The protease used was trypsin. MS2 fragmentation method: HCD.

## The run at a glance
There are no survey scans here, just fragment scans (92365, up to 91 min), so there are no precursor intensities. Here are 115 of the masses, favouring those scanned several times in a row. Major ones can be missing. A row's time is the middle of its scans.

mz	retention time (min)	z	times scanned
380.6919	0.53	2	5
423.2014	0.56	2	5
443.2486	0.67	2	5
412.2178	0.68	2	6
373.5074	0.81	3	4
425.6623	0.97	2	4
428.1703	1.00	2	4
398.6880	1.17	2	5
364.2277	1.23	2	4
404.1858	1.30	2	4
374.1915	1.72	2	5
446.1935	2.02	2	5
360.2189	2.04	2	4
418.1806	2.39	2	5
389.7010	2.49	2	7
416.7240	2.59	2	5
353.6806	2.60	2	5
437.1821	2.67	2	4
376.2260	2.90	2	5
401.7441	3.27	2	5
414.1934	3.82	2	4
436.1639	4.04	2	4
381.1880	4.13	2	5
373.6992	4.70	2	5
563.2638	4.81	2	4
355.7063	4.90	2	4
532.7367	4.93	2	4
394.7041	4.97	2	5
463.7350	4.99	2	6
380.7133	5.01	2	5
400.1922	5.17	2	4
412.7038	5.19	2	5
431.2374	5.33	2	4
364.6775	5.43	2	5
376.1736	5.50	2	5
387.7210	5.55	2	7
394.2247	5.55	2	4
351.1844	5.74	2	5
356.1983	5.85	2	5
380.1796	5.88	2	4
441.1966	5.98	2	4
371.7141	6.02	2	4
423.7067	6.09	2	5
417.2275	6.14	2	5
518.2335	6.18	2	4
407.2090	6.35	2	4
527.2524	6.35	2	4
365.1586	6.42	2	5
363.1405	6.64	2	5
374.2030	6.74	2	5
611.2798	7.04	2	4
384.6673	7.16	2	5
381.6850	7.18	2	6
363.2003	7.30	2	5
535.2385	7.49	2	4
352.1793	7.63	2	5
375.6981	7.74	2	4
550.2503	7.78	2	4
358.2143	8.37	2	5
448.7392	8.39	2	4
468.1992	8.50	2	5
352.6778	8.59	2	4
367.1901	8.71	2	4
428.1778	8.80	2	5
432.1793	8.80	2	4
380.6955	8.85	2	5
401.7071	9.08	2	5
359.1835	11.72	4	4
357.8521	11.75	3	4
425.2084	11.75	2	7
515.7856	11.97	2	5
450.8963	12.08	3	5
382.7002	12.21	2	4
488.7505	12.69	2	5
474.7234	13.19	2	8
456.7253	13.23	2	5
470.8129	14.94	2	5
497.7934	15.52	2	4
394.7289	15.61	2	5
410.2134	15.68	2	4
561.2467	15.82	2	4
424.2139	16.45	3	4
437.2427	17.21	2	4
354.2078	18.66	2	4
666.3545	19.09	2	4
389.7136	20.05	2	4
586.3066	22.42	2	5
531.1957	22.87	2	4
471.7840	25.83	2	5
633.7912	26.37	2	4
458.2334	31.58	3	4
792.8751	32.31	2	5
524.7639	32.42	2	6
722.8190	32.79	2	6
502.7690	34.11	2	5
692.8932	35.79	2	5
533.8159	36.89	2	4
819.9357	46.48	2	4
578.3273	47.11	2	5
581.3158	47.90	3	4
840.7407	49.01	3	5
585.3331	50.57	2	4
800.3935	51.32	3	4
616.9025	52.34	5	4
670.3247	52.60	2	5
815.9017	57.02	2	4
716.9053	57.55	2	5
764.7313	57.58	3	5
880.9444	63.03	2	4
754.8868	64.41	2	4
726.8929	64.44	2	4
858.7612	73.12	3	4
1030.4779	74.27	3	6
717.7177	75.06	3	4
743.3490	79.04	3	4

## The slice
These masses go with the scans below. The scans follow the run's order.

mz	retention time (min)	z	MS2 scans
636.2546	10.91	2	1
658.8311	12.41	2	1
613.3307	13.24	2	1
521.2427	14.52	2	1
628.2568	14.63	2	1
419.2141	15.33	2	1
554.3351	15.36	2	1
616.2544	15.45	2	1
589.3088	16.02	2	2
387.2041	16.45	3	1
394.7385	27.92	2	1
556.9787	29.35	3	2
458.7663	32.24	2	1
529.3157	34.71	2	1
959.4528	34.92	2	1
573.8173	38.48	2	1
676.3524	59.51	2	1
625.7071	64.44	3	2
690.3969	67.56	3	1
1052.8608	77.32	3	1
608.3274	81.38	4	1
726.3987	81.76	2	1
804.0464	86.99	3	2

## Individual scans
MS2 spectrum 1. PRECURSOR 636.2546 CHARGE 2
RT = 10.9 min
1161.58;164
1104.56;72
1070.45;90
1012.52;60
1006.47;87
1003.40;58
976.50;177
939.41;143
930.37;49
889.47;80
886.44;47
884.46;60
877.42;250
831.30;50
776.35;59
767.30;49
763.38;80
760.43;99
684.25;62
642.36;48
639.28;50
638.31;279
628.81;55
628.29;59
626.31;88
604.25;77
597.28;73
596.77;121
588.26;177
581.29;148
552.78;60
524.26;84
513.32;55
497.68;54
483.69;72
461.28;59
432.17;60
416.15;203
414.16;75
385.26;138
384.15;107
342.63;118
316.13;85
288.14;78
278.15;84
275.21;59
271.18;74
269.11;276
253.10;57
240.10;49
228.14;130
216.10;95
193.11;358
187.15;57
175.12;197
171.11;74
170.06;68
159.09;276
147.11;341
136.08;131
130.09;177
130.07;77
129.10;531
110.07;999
Candidate: HMYHDM(ox)YMK, probability 99%
Annotated peaks:
ion	m/z
y1	147.11
y2	278.15
y4	588.26
y7	1003.40
b2	269.11
b3	432.17
b5	684.25
b5^2	342.63
b6	831.30
b6^2	416.15
b7^2	497.68
y1-H2O	129.10
y1-NH3	130.09
y4-CH4SO	524.26
y5-CH4SO	639.28
y6-CH4SO	776.35
y7-CH4SO	939.41
y8-CH4SO	1070.45
b3-H2O	414.16
b6-CH4SO	767.30
b7-CH4SO	930.37
precursor-CH4SO^2	604.25
immonium H	110.07
immonium Y	136.08

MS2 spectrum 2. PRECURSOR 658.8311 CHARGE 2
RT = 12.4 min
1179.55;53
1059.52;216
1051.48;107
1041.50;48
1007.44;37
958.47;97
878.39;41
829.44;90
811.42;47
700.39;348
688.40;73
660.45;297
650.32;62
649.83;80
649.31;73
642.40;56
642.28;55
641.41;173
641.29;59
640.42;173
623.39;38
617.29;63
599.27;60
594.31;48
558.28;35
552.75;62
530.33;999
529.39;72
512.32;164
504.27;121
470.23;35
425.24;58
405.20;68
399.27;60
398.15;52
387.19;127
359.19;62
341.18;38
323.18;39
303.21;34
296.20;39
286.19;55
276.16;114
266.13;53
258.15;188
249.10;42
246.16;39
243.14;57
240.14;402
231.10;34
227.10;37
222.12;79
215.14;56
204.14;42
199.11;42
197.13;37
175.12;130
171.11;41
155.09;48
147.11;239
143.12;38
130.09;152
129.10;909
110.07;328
Candidate: EKTEEPVVEEK, probability 99%
Annotated peaks:
ion	m/z
y1	147.11
y2	276.16
y3	405.20
y4	504.27
y6	700.39
y7	829.44
y8	958.47
y9	1059.52
y10^2	594.31
b2	258.15
b3	359.19
y1-H2O	129.10
y1-NH3	130.09
y3-H2O	387.19
y7-H2O	811.42
b2-H2O	240.14
b3-H2O	341.18
b4-H2O	470.23
b5-H2O	599.27
precursor-H2O^2	649.83
precursor-NH3^2	650.32
PVV internal	296.20
EPVV internal	425.24

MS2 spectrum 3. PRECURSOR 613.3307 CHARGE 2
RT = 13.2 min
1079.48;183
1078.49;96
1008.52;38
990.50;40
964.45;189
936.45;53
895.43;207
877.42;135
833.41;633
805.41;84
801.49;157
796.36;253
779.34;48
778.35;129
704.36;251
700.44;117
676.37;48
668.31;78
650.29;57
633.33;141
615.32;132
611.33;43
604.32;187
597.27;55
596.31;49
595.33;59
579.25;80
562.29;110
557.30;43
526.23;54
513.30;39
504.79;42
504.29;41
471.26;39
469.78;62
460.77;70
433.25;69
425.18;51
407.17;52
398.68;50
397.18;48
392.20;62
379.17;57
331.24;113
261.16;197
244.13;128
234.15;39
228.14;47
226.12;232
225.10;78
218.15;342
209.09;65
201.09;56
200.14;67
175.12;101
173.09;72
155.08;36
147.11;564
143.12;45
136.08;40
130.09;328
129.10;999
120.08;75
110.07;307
Candidate: EASHTAAQVIAK, probability 99%
Annotated peaks:
ion	m/z
y1	147.11
y2	218.15
y3	331.24
y7	700.44
y8	801.49
y9^2	469.78
y10^2	513.30
b2	201.09
b4	425.18
b5	526.23
b6	597.27
b7	668.31
b8	796.36
b8^2	398.68
b9	895.43
b10	1008.52
y1-H2O	129.10
y1-NH3	130.09
y2-H2O	200.14
y9-H2O^2	460.77
y10-H2O^2	504.29
b4-H2O	407.17
b6-H2O	579.25
b7-H2O	650.29
b8-H2O	778.35
b8-NH3	779.34
b9-H2O	877.42
b10-H2O	990.50
a2	173.09
precursor-H2O^2	604.32
SH internal	225.10
TAA-H2O internal	226.12
QV internal	228.14
TAA internal	244.13
immonium H	110.07
y10-H2O^2 isotope	504.79

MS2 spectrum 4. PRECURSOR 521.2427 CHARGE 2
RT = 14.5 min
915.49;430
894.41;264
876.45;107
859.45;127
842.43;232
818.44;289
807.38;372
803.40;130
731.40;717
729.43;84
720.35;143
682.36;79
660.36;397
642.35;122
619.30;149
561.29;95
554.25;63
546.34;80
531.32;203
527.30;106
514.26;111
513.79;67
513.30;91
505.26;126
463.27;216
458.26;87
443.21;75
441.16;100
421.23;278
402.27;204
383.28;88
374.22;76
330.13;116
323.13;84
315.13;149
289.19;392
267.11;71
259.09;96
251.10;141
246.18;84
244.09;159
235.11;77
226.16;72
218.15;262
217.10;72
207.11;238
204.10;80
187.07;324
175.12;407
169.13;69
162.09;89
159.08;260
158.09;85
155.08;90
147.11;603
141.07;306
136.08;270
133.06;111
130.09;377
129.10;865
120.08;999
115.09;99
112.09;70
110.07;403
Candidate: FSSTNMQAR, probability 99%
Annotated peaks:
ion	m/z
y1	175.12
y3	374.22
y4	505.26
y5	619.30
y6	720.35
y7	807.38
y8	894.41
b2	235.11
y1-NH3	158.09
b2-H2O	217.10
a2	207.11
immonium R-NH3	112.09
immonium F	120.08

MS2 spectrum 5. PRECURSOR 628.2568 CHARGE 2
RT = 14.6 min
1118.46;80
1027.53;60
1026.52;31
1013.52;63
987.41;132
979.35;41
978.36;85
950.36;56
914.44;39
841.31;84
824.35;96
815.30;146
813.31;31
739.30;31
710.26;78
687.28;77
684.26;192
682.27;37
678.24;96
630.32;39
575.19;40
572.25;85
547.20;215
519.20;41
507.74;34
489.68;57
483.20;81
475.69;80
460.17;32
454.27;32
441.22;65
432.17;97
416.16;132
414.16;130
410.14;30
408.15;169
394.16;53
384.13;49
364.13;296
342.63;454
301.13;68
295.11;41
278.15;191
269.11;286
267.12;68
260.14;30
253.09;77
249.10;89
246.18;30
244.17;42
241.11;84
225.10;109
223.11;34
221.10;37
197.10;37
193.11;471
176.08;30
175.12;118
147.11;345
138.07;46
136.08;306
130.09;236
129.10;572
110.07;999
Against scan 1, this peptide measures about 16.00 Da lighter. Shared peaks include scan 1's b2, b3, b5, b5^2, y1 and y2. Shifted by that mass, divided by the ion's charge: scan 1's b6 to 815.30, b6^2 to 408.15, b7^2 to 489.68, y4 to 572.25, y7 to 987.41.
Candidate: HMYHDMYMK, probability 99%
Annotated peaks:
ion	m/z
y1	147.11
y2	278.15
y3	441.22
y4	572.25
y5	687.28
y6	824.35
y7	987.41
y8	1118.46
b2	269.11
b3	432.17
b5	684.26
b5^2	342.63
b6	815.30
b6^2	408.15
b7	978.36
b7^2	489.68
y1-H2O	129.10
y1-NH3	130.09
y2-H2O	260.14
b3-H2O	414.16
a2	241.11
a7	950.36
HD-CO internal	225.10
HD internal	253.09
MY-CO internal	267.12
MY internal	295.11
YH internal	301.13
HDM internal	384.13
DMY internal	410.14
YHD internal	416.16
MYHD internal	547.20
immonium H	110.07
immonium Y	136.08

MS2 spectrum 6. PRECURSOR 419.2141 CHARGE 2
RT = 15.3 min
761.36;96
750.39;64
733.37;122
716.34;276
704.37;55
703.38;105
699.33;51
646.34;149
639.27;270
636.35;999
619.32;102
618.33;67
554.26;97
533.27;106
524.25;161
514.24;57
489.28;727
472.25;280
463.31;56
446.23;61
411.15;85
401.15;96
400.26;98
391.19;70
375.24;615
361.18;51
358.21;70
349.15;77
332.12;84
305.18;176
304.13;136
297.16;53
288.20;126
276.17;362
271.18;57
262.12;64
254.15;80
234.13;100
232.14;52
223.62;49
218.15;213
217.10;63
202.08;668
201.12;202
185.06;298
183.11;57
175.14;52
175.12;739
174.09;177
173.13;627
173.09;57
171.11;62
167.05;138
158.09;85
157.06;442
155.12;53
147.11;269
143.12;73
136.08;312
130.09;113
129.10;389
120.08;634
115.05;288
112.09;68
Candidate: SNFNSIR, probability 95% or SNFNSLR, probability 5%
The I/L forms fit the peaks equally well.
Annotated peaks (top candidate):
ion	m/z
y1	175.12
y2	288.20
y3	375.24
y4	489.28
y5	636.35
y6	750.39
b2	202.08
b3	349.15
y1-NH3	158.09
y2-NH3	271.18
y3-NH3	358.21
y4-NH3	472.25
y5-NH3	619.32
y6-NH3	733.37
b2-NH3	185.06
b3-NH3	332.12
a2	174.09
SI-CO internal	173.13
SI-H2O internal	183.11
SI internal	201.12
NF-CO internal	234.13
NF internal	262.12
immonium R-NH3	112.09
immonium F	120.08

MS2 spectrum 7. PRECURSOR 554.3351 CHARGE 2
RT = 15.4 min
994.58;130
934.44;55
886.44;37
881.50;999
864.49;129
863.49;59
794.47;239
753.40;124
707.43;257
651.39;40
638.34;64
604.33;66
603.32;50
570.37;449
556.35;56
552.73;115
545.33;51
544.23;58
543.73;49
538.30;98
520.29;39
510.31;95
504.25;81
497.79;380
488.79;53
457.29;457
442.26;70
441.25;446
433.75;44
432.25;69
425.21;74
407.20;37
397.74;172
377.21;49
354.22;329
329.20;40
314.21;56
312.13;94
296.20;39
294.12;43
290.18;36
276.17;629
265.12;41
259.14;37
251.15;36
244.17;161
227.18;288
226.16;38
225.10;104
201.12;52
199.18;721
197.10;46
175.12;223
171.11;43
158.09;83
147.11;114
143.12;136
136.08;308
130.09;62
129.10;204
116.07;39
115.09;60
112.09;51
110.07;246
Candidate: ILSSHLGRPK, probability 99%
Annotated peaks:
ion	m/z
y1	147.11
y2	244.17
y4	457.29
y5	570.37
y6	707.43
y6^2	354.22
y7	794.47
y7^2	397.74
y8	881.50
y8^2	441.25
y9	994.58
y9^2	497.79
b2	227.18
b3	314.21
b5	538.30
b6	651.39
y1-H2O	129.10
y1-NH3	130.09
y2-H2O	226.16
y8-H2O	863.49
y8-H2O^2	432.25
y9-H2O^2	488.79
b3-H2O	296.20
b5-H2O	520.29
a2	199.18
a5	510.31
precursor-H2O^2	545.33
LG-CO internal	143.12
LG internal	171.11
SH-CO internal	197.10
LS internal	201.12
SH internal	225.10
HL internal	251.15
SSH-H2O internal	294.12
SSH internal	312.13
LSSH internal	425.21
immonium H	110.07
immonium R-NH3	112.09

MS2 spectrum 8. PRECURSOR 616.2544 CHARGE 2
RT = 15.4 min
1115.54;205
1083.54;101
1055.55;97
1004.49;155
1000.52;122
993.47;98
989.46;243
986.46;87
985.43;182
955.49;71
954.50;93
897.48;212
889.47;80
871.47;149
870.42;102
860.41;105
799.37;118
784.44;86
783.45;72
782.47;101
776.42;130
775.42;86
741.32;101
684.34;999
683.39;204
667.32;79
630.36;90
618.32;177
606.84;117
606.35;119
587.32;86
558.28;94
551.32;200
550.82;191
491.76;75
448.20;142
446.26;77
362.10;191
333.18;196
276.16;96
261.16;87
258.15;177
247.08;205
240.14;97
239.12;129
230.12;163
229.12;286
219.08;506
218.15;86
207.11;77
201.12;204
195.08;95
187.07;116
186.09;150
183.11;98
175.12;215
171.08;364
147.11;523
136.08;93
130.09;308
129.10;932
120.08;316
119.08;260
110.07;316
Candidate: DMDADPNSPNR, probability 99%
Annotated peaks:
ion	m/z
y1	175.12
y6	684.34
y7	799.37
y9	985.43
b2	247.08
b3	362.10
y6-NH3	667.32
a2	219.08
Another precursor seems to contribute: RGQVLEVDGEK, 2+, precursor 615.33. Ions: y1 147.11, y2 276.16, y3 333.18, y4 448.20, b6 683.39, b8 897.48, b9 954.50, b10 1083.54

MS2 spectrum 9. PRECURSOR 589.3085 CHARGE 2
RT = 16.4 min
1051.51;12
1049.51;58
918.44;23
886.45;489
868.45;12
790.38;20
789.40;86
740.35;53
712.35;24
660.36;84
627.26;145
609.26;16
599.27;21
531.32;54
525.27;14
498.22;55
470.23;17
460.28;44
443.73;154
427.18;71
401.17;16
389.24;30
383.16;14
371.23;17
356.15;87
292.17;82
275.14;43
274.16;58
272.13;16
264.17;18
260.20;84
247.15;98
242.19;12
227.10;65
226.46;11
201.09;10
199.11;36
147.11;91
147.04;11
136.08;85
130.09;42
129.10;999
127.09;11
Candidate: KYPEEAAELK, probability 99%
Annotated peaks:
ion	m/z
y1	147.11
y2	260.20
y3	389.24
y4	460.28
y5	531.32
y6	660.36
y7	789.40
y8	886.45
y8^2	443.73
y9	1049.51
y9^2	525.27
b2	292.17
y1-H2O	129.10
y1-NH3	130.09
y2-H2O	242.19
y3-H2O	371.23
y8-H2O	868.45
b2-H2O	274.16
b2-NH3	275.14
a2	264.17
PE-CO internal	199.11
EA internal	201.09
PE internal	227.10
EAA internal	272.13
PEE internal	356.15
EEAA internal	401.17
PEEA internal	427.18
PEEAA internal	498.22
PEEAAE internal	627.26
immonium Y	136.08

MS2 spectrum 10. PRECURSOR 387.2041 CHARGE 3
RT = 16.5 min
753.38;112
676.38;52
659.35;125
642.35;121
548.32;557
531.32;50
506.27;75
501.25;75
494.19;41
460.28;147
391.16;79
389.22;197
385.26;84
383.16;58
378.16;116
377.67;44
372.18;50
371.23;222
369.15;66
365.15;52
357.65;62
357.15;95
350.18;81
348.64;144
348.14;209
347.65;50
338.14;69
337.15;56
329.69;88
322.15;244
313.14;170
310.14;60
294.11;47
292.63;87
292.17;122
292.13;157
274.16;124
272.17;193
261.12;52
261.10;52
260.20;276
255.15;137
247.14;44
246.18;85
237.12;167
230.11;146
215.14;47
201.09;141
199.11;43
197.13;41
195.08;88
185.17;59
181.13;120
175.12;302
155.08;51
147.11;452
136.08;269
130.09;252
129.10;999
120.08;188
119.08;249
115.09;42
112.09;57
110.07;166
Compared with scan 9, the neutral mass is about 18.01 Da lighter. Shared peaks include that scan's b2, y1, y2, y4 and y5. Moved by the same mass: scan 9's y6 to 642.35.
Candidate: KYPEE(-h2o)AAELK, probability 65% or KYPE(-h2o)EAAELK, probability 25%
Localization is not certain.
Annotated peaks (top candidate):
ion	m/z
y1	147.11
y2	260.20
y4	460.28
y5	531.32
y6	642.35
b2	292.17
b3	389.22
y1-H2O	129.10
y1-NH3	130.09
y3-H2O	371.23
y7-H2O	753.38
b2-H2O	274.16
PEE(-h2o) internal	338.14
EE(-h2o)AA internal	383.16
immonium Y	136.08

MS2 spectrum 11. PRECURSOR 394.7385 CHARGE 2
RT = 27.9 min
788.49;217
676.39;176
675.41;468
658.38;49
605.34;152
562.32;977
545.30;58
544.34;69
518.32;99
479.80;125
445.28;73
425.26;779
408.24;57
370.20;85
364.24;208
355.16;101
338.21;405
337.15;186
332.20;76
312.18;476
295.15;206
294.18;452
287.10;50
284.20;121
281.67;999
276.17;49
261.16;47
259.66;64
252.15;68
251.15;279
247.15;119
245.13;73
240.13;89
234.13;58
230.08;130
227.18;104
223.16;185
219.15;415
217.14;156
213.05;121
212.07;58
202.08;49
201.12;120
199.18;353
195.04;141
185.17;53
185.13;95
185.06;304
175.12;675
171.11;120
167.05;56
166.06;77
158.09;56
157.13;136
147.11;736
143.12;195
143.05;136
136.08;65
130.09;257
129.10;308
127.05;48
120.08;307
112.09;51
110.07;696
Candidate: MLVIGAGK, probability 90%
Annotated peaks:
ion	m/z
y1	147.11
y4	332.20
y5	445.28
y6	544.34
b2	245.13
y1-H2O	129.10
y1-NH3	130.09
a2	217.14

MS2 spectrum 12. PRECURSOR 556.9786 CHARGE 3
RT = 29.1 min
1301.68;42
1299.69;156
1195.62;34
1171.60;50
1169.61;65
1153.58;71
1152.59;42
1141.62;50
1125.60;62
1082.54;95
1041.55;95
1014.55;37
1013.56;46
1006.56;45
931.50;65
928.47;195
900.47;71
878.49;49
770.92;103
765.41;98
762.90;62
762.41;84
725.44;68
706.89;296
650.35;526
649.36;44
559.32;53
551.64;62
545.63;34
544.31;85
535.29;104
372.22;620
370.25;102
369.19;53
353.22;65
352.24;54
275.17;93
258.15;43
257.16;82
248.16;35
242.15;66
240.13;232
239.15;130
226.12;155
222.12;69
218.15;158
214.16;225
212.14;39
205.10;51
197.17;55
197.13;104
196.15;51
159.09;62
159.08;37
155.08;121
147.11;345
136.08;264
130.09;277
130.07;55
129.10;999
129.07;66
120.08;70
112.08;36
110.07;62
Candidate: KQIPDRPLWYPGAK, probability 99%
Annotated peaks:
ion	m/z
y1	147.11
y2	218.15
y3	275.17
y4	372.22
y5	535.29
y8	931.50
y9^2	544.31
y11	1299.69
y11^2	650.35
y12^2	706.89
y13^2	770.92
b2	257.16
b3	370.25
b10^2	649.36
y1-H2O	129.10
y1-NH3	130.09
y3-NH3	258.15
y13-NH3^2	762.41
b2-H2O	239.15
b2-NH3	240.13
b2-H2O^2	120.08
b3-H2O	352.24
b3-NH3	353.22
b9-NH3^2	559.32
GA internal	129.07
PG internal	155.08
QI-CO internal	214.16
PGA internal	226.12
QI internal	242.15
PDR internal	369.19
PDRPLW internal	765.41
immonium Y	136.08
immonium W	159.09

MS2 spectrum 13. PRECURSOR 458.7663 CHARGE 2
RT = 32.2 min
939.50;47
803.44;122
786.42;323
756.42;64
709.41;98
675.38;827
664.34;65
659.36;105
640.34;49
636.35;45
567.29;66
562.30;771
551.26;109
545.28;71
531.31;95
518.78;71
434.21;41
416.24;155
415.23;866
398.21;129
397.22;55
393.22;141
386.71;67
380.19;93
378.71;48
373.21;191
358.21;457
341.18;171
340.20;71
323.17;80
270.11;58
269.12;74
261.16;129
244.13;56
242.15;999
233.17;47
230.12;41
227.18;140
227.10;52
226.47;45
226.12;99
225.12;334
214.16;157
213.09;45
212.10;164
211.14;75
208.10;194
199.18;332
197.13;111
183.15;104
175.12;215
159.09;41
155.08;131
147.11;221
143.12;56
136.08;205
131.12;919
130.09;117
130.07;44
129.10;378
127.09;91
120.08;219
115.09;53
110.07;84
Candidate: LQIFGPNK, probability 50% or IQIFGPNK, probability 50%
The I/L forms fit the peaks equally well.
Annotated peaks (top candidate):
ion	m/z
y1	147.11
y2	261.16
y3	358.21
y4	415.23
y5	562.30
y6	675.38
y7	803.44
b2	242.15
y1-H2O	129.10
y1-NH3	130.09
y2-NH3	244.13
y3-H2O	340.20
y3-NH3	341.18
y4-H2O	397.22
y4-NH3	398.21
y5-NH3	545.28
y7-NH3	786.42
b2-NH3	225.12
a2	214.16
GP-CO internal	127.09
GP internal	155.08
PN internal	212.10
GPN internal	269.12
immonium F	120.08

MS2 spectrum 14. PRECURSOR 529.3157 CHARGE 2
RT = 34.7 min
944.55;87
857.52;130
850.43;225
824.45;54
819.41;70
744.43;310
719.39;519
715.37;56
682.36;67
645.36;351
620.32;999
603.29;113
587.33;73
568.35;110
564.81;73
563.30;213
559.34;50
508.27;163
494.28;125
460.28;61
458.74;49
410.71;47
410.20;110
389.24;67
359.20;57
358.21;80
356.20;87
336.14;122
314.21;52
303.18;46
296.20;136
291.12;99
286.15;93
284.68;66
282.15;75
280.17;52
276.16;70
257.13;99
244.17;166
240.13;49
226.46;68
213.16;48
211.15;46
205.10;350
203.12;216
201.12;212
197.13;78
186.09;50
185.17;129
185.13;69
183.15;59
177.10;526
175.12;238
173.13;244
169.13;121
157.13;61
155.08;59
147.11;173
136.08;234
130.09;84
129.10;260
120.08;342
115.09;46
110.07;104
Candidate: LSIVGQAIEK, probability 99%
Annotated peaks:
ion	m/z
y1	147.11
y2	276.16
y3	389.24
y4	460.28
y6	645.36
y7	744.43
y8	857.52
y9	944.55
b2	201.12
b3	314.21
y1-H2O	129.10
y1-NH3	130.09
b3-H2O	296.20
a2	173.13
GQA internal	257.13
VGQA internal	356.20
Another precursor seems to contribute: GFMVGPYQR, 2+, precursor 527.76. Ions: y1 175.12, b2 205.10, y2 303.18, b3 336.14, y4 563.30, y5 620.32, y6 719.39, y7 850.43

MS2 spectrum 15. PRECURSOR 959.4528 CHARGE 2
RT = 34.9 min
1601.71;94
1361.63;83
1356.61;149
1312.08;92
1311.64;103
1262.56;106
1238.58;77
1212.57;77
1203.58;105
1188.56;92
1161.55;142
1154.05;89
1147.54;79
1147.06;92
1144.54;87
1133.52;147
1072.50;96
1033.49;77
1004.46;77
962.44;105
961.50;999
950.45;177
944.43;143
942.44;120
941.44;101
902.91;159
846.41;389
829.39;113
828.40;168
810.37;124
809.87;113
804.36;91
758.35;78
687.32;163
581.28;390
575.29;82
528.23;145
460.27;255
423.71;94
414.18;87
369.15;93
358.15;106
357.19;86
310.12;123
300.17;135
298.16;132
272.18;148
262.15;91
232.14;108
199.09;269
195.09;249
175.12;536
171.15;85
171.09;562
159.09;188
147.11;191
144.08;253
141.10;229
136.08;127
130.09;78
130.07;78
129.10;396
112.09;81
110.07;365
Candidate: IWGTSPDSIDAAEDRER, probability 99%
Annotated peaks:
ion	m/z
y1	175.12
y3	460.27
y4	575.29
y7	846.41
y10	1161.55
y10^2	581.28
y12^2	687.32
y15^2	809.87
y16^2	902.91
b2	300.17
b3	357.19
b10	1072.50
y6-NH3	758.35
y7-H2O	828.40
y7-NH3	829.39
y10-NH3	1144.54
y12-NH3	1356.61
y15-NH3	1601.71
a2	272.18
precursor-H2O^2	950.45
PDSID internal	528.23
immonium R-NH3	112.09
immonium W	159.09
y15^2 isotope	810.37

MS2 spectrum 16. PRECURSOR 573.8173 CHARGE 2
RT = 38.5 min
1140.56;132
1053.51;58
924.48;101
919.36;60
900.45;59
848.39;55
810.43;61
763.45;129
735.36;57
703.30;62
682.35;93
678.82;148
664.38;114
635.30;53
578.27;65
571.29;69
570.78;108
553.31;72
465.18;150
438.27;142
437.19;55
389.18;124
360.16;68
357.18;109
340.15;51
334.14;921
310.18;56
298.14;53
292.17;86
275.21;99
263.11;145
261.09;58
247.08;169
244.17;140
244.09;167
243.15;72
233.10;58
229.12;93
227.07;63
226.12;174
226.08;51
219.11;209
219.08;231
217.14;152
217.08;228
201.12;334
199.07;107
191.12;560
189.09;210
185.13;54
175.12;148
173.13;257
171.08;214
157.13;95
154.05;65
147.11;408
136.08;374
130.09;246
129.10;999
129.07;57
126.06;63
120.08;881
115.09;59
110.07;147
Candidate: SAPQVAIFSAR, probability 90%
Annotated peaks:
ion	m/z
y1	175.12
y6	664.38
y7	763.45
immonium F	120.08

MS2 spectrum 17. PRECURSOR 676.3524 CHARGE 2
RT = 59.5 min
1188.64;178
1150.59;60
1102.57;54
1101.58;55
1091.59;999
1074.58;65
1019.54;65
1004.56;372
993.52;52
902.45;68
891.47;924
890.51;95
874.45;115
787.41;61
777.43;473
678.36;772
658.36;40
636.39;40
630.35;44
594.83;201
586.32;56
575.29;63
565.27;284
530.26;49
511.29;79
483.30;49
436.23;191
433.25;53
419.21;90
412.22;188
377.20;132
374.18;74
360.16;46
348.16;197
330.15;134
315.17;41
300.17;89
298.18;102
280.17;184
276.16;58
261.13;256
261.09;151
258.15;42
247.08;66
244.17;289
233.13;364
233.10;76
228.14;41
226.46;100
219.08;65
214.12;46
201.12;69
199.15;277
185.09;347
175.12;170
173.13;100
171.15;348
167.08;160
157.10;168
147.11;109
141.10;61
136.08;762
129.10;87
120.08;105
Candidate: YPSLNVLENFR, probability 99%
Annotated peaks:
ion	m/z
y1	175.12
y3	436.23
y4	565.27
y5	678.36
y6	777.43
y7	891.47
y8	1004.56
y9	1091.59
y10	1188.64
y10^2	594.83
b2	261.13
b3	348.16
b5	575.29
y3-NH3	419.21
y7-NH3	874.45
b3-H2O	330.15
a2	233.13
PS-CO internal	157.10
PS-H2O internal	167.08
SL-CO internal	173.13
PS internal	185.09
SL internal	201.12
NV internal	214.12
LN internal	228.14
PSL-H2O internal	280.17
PSL internal	298.18
SLN internal	315.17
PSLN internal	412.22
PSLNV internal	511.29
immonium F	120.08
immonium Y	136.08

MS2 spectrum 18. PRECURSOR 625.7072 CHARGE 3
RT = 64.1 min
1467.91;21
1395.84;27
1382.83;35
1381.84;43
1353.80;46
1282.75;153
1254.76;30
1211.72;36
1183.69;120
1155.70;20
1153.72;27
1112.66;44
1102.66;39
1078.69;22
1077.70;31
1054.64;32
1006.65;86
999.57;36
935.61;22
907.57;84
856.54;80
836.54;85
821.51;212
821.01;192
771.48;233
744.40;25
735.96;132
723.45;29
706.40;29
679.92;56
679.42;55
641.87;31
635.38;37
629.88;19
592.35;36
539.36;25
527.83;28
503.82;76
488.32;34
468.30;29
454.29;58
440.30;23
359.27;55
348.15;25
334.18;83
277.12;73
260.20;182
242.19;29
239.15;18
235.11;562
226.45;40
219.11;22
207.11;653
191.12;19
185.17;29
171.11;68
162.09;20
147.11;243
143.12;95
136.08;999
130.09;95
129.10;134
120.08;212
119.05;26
Candidate: YAVALVRPVSIAFEVIK, probability 99%
Annotated peaks:
ion	m/z
y1	147.11
y2	260.20
y3	359.27
y4	488.32
y5	635.38
y10	1102.66
y11^2	629.88
y12^2	679.42
y13^2	735.96
y14^2	771.48
y15^2	821.01
y16^2	856.54
b2	235.11
b3	334.18
y1-H2O	129.10
y1-NH3	130.09
y2-H2O	242.19
a2	207.11
AV-CO internal	143.12
AV internal	171.11
AF-CO internal	191.12
AF internal	219.11
FE internal	277.12
AFE internal	348.15
ALVR internal	440.30
immonium F	120.08
immonium Y	136.08
y12^2 isotope	679.92
y15^2 isotope	821.51

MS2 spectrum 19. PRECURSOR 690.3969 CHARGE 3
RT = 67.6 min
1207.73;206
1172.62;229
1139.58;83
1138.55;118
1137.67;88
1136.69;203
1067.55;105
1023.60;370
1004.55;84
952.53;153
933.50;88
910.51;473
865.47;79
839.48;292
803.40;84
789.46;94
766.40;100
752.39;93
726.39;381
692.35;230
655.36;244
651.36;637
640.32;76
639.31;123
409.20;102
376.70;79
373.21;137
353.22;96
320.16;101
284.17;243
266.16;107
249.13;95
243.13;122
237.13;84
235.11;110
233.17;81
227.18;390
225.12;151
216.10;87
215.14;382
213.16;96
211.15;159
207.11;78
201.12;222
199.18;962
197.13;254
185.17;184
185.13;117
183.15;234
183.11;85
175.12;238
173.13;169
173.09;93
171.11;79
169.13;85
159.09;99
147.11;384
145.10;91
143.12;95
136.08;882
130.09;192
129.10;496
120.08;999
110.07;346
Candidate: LIYTNSGLAILALASNAVHK, probability 99%
Annotated peaks:
ion	m/z
y1	147.11
y2	284.17
y6	655.36
y7	726.39
y8	839.48
y9	910.51
y10	1023.60
y11	1136.69
y12	1207.73
b2	227.18
b6	692.35
b9	933.50
y1-H2O	129.10
y1-NH3	130.09
y2-H2O	266.16
a2	199.18
GL-CO internal	143.12
GL internal	171.11
LA internal	185.13
TN internal	216.10
immonium H	110.07
immonium Y	136.08

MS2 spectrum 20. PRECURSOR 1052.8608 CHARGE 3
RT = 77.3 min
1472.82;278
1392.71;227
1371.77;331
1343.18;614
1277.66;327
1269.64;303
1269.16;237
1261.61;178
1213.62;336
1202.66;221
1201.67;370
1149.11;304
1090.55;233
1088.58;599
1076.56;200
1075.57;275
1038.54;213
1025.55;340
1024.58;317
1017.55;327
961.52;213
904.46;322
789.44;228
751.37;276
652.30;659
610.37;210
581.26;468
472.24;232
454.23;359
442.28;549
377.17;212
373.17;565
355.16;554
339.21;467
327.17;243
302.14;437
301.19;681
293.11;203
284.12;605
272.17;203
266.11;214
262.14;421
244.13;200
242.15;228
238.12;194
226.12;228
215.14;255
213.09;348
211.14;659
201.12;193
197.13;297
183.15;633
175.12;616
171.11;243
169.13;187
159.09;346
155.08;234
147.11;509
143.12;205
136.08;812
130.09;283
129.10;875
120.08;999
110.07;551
Candidate: ETAAVMQEFTQSGGVRPFGVSLLVAGFDDK, probability 90%
Annotated peaks:
ion	m/z
y1	147.11
y2	262.14
y3	377.17
y5	581.26
y6	652.30
y7	751.37
y21^2	1075.57
y22^2	1149.11
y23^2	1213.62
y24^2	1277.66
y25^2	1343.18
y26^2	1392.71
b3	302.14
b4	373.17
b5	472.24
y1-H2O	129.10
y1-NH3	130.09
y2-H2O	244.13
y12-H2O	1202.66
y24-NH3^2	1269.16
b2-H2O	213.09
b3-H2O	284.12
b4-H2O	355.16
b5-H2O	454.23
AV-CO internal	143.12
AV internal	171.11
SL internal	201.12
AAV internal	242.15
immonium F	120.08

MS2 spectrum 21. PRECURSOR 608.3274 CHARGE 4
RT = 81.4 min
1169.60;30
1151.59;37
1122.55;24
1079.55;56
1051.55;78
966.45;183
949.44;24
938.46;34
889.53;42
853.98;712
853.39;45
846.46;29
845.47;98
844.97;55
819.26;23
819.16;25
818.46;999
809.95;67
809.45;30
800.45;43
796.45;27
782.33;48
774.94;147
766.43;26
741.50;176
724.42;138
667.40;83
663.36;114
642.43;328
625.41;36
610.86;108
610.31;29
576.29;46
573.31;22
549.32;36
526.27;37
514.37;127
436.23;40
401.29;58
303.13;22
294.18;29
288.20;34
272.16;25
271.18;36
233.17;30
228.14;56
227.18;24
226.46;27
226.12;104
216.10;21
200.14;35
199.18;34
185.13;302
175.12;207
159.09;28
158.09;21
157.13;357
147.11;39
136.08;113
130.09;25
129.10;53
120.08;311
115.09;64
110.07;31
Candidate: TPVYHIVEETFPQLLNIFNR, probability 75% or something else, probability 25%
Annotated peaks:
ion	m/z
y1	175.12
y3	436.23
y4	549.32
y5	663.36
y7	889.53
b10	1169.60
y1-NH3	158.09
b10-H2O	1151.59
b10-H2O^2	576.29
immonium H	110.07
immonium F	120.08
immonium Y	136.08

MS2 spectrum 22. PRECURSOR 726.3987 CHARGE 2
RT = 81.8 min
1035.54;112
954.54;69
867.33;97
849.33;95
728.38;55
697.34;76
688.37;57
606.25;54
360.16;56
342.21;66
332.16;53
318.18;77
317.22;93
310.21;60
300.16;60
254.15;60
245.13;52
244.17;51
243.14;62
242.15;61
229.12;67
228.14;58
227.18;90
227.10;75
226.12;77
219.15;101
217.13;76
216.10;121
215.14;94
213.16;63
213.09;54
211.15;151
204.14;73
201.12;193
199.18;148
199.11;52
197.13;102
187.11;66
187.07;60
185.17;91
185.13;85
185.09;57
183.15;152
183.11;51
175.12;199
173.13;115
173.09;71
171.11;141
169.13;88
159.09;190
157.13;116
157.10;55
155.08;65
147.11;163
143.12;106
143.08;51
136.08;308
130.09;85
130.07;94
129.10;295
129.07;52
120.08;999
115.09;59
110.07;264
Candidate: IGFVDDVEFILGK, probability 90%
Annotated peaks:
ion	m/z
y1	147.11
y2	204.14
y3	317.22
y9	1035.54
b2	171.11
b3	318.18
y1-H2O	129.10
y1-NH3	130.09
y2-NH3	187.11
a2	143.12
immonium F	120.08

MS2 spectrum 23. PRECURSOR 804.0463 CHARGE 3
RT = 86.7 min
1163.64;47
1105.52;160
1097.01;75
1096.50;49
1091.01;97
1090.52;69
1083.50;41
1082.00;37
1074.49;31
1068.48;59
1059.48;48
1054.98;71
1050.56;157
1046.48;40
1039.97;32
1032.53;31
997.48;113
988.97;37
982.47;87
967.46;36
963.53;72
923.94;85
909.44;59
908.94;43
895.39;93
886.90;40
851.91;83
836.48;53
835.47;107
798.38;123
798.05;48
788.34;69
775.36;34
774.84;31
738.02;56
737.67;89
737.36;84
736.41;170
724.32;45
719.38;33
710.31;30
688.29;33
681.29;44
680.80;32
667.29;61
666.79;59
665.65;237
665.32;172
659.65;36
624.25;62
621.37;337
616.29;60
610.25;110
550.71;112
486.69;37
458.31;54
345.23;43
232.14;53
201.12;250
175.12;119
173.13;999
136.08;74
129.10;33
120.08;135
Candidate: SITDFGSPEQFLSQVDYLLGR + a calcium ion in place of two protons (+37.947 Da) (site open), probability 90%
Annotated peaks:
ion	m/z
y1	175.12
y2	232.14
y3	345.23
y4	458.31
y5	621.37
y6	736.41
y7	835.47
y8	963.53
y9	1050.56
y10	1163.64
y14^2	851.91
y16^2	923.94
y17^2	997.48
y18^2	1054.98
y19^2	1105.52
b2	201.12
y6-NH3	719.38
y17-NH3^2	988.97
y18-NH3^2	1046.48
y19-H2O^2	1096.50
a2	173.13
precursor-H2O^3	798.05
precursor-NH3^3	798.38
immonium F	120.08
immonium Y	136.08
y19-H2O^2 isotope	1097.01

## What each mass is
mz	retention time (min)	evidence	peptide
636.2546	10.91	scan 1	HMYHDM(ox)YMK
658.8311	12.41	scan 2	EKTEEPVVEEK
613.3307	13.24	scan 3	EASHTAAQVIAK
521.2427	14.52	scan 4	FSSTNMQAR
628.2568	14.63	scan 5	HMYHDMYMK
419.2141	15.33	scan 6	SNFNSIR
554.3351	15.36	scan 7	ILSSHLGRPK
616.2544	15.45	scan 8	DMDADPNSPNR
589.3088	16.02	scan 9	KYPEEAAELK
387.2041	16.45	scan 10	KYPEE(-h2o)AAELK (site uncertain)
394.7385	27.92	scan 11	MLVIGAGK
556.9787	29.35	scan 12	KQIPDRPLWYPGAK
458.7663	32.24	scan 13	LQIFGPNK (I or L uncertain)
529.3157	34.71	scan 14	LSIVGQAIEK
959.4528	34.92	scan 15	IWGTSPDSIDAAEDRER
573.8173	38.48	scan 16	SAPQVAIFSAR
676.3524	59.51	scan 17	YPSLNVLENFR
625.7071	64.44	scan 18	YAVALVRPVSIAFEVIK
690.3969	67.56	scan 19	LIYTNSGLAILALASNAVHK
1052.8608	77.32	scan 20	ETAAVMQEFTQSGGVRPFGVSLLVAGFDDK
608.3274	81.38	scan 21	TPVYHIVEETFPQLLNIFNR (uncertain)
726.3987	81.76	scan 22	IGFVDDVEFILGK
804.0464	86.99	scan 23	SITDFGSPEQFLSQVDYLLGR, carrying a calcium ion in place of two protons (+37.947 Da) at an undetermined site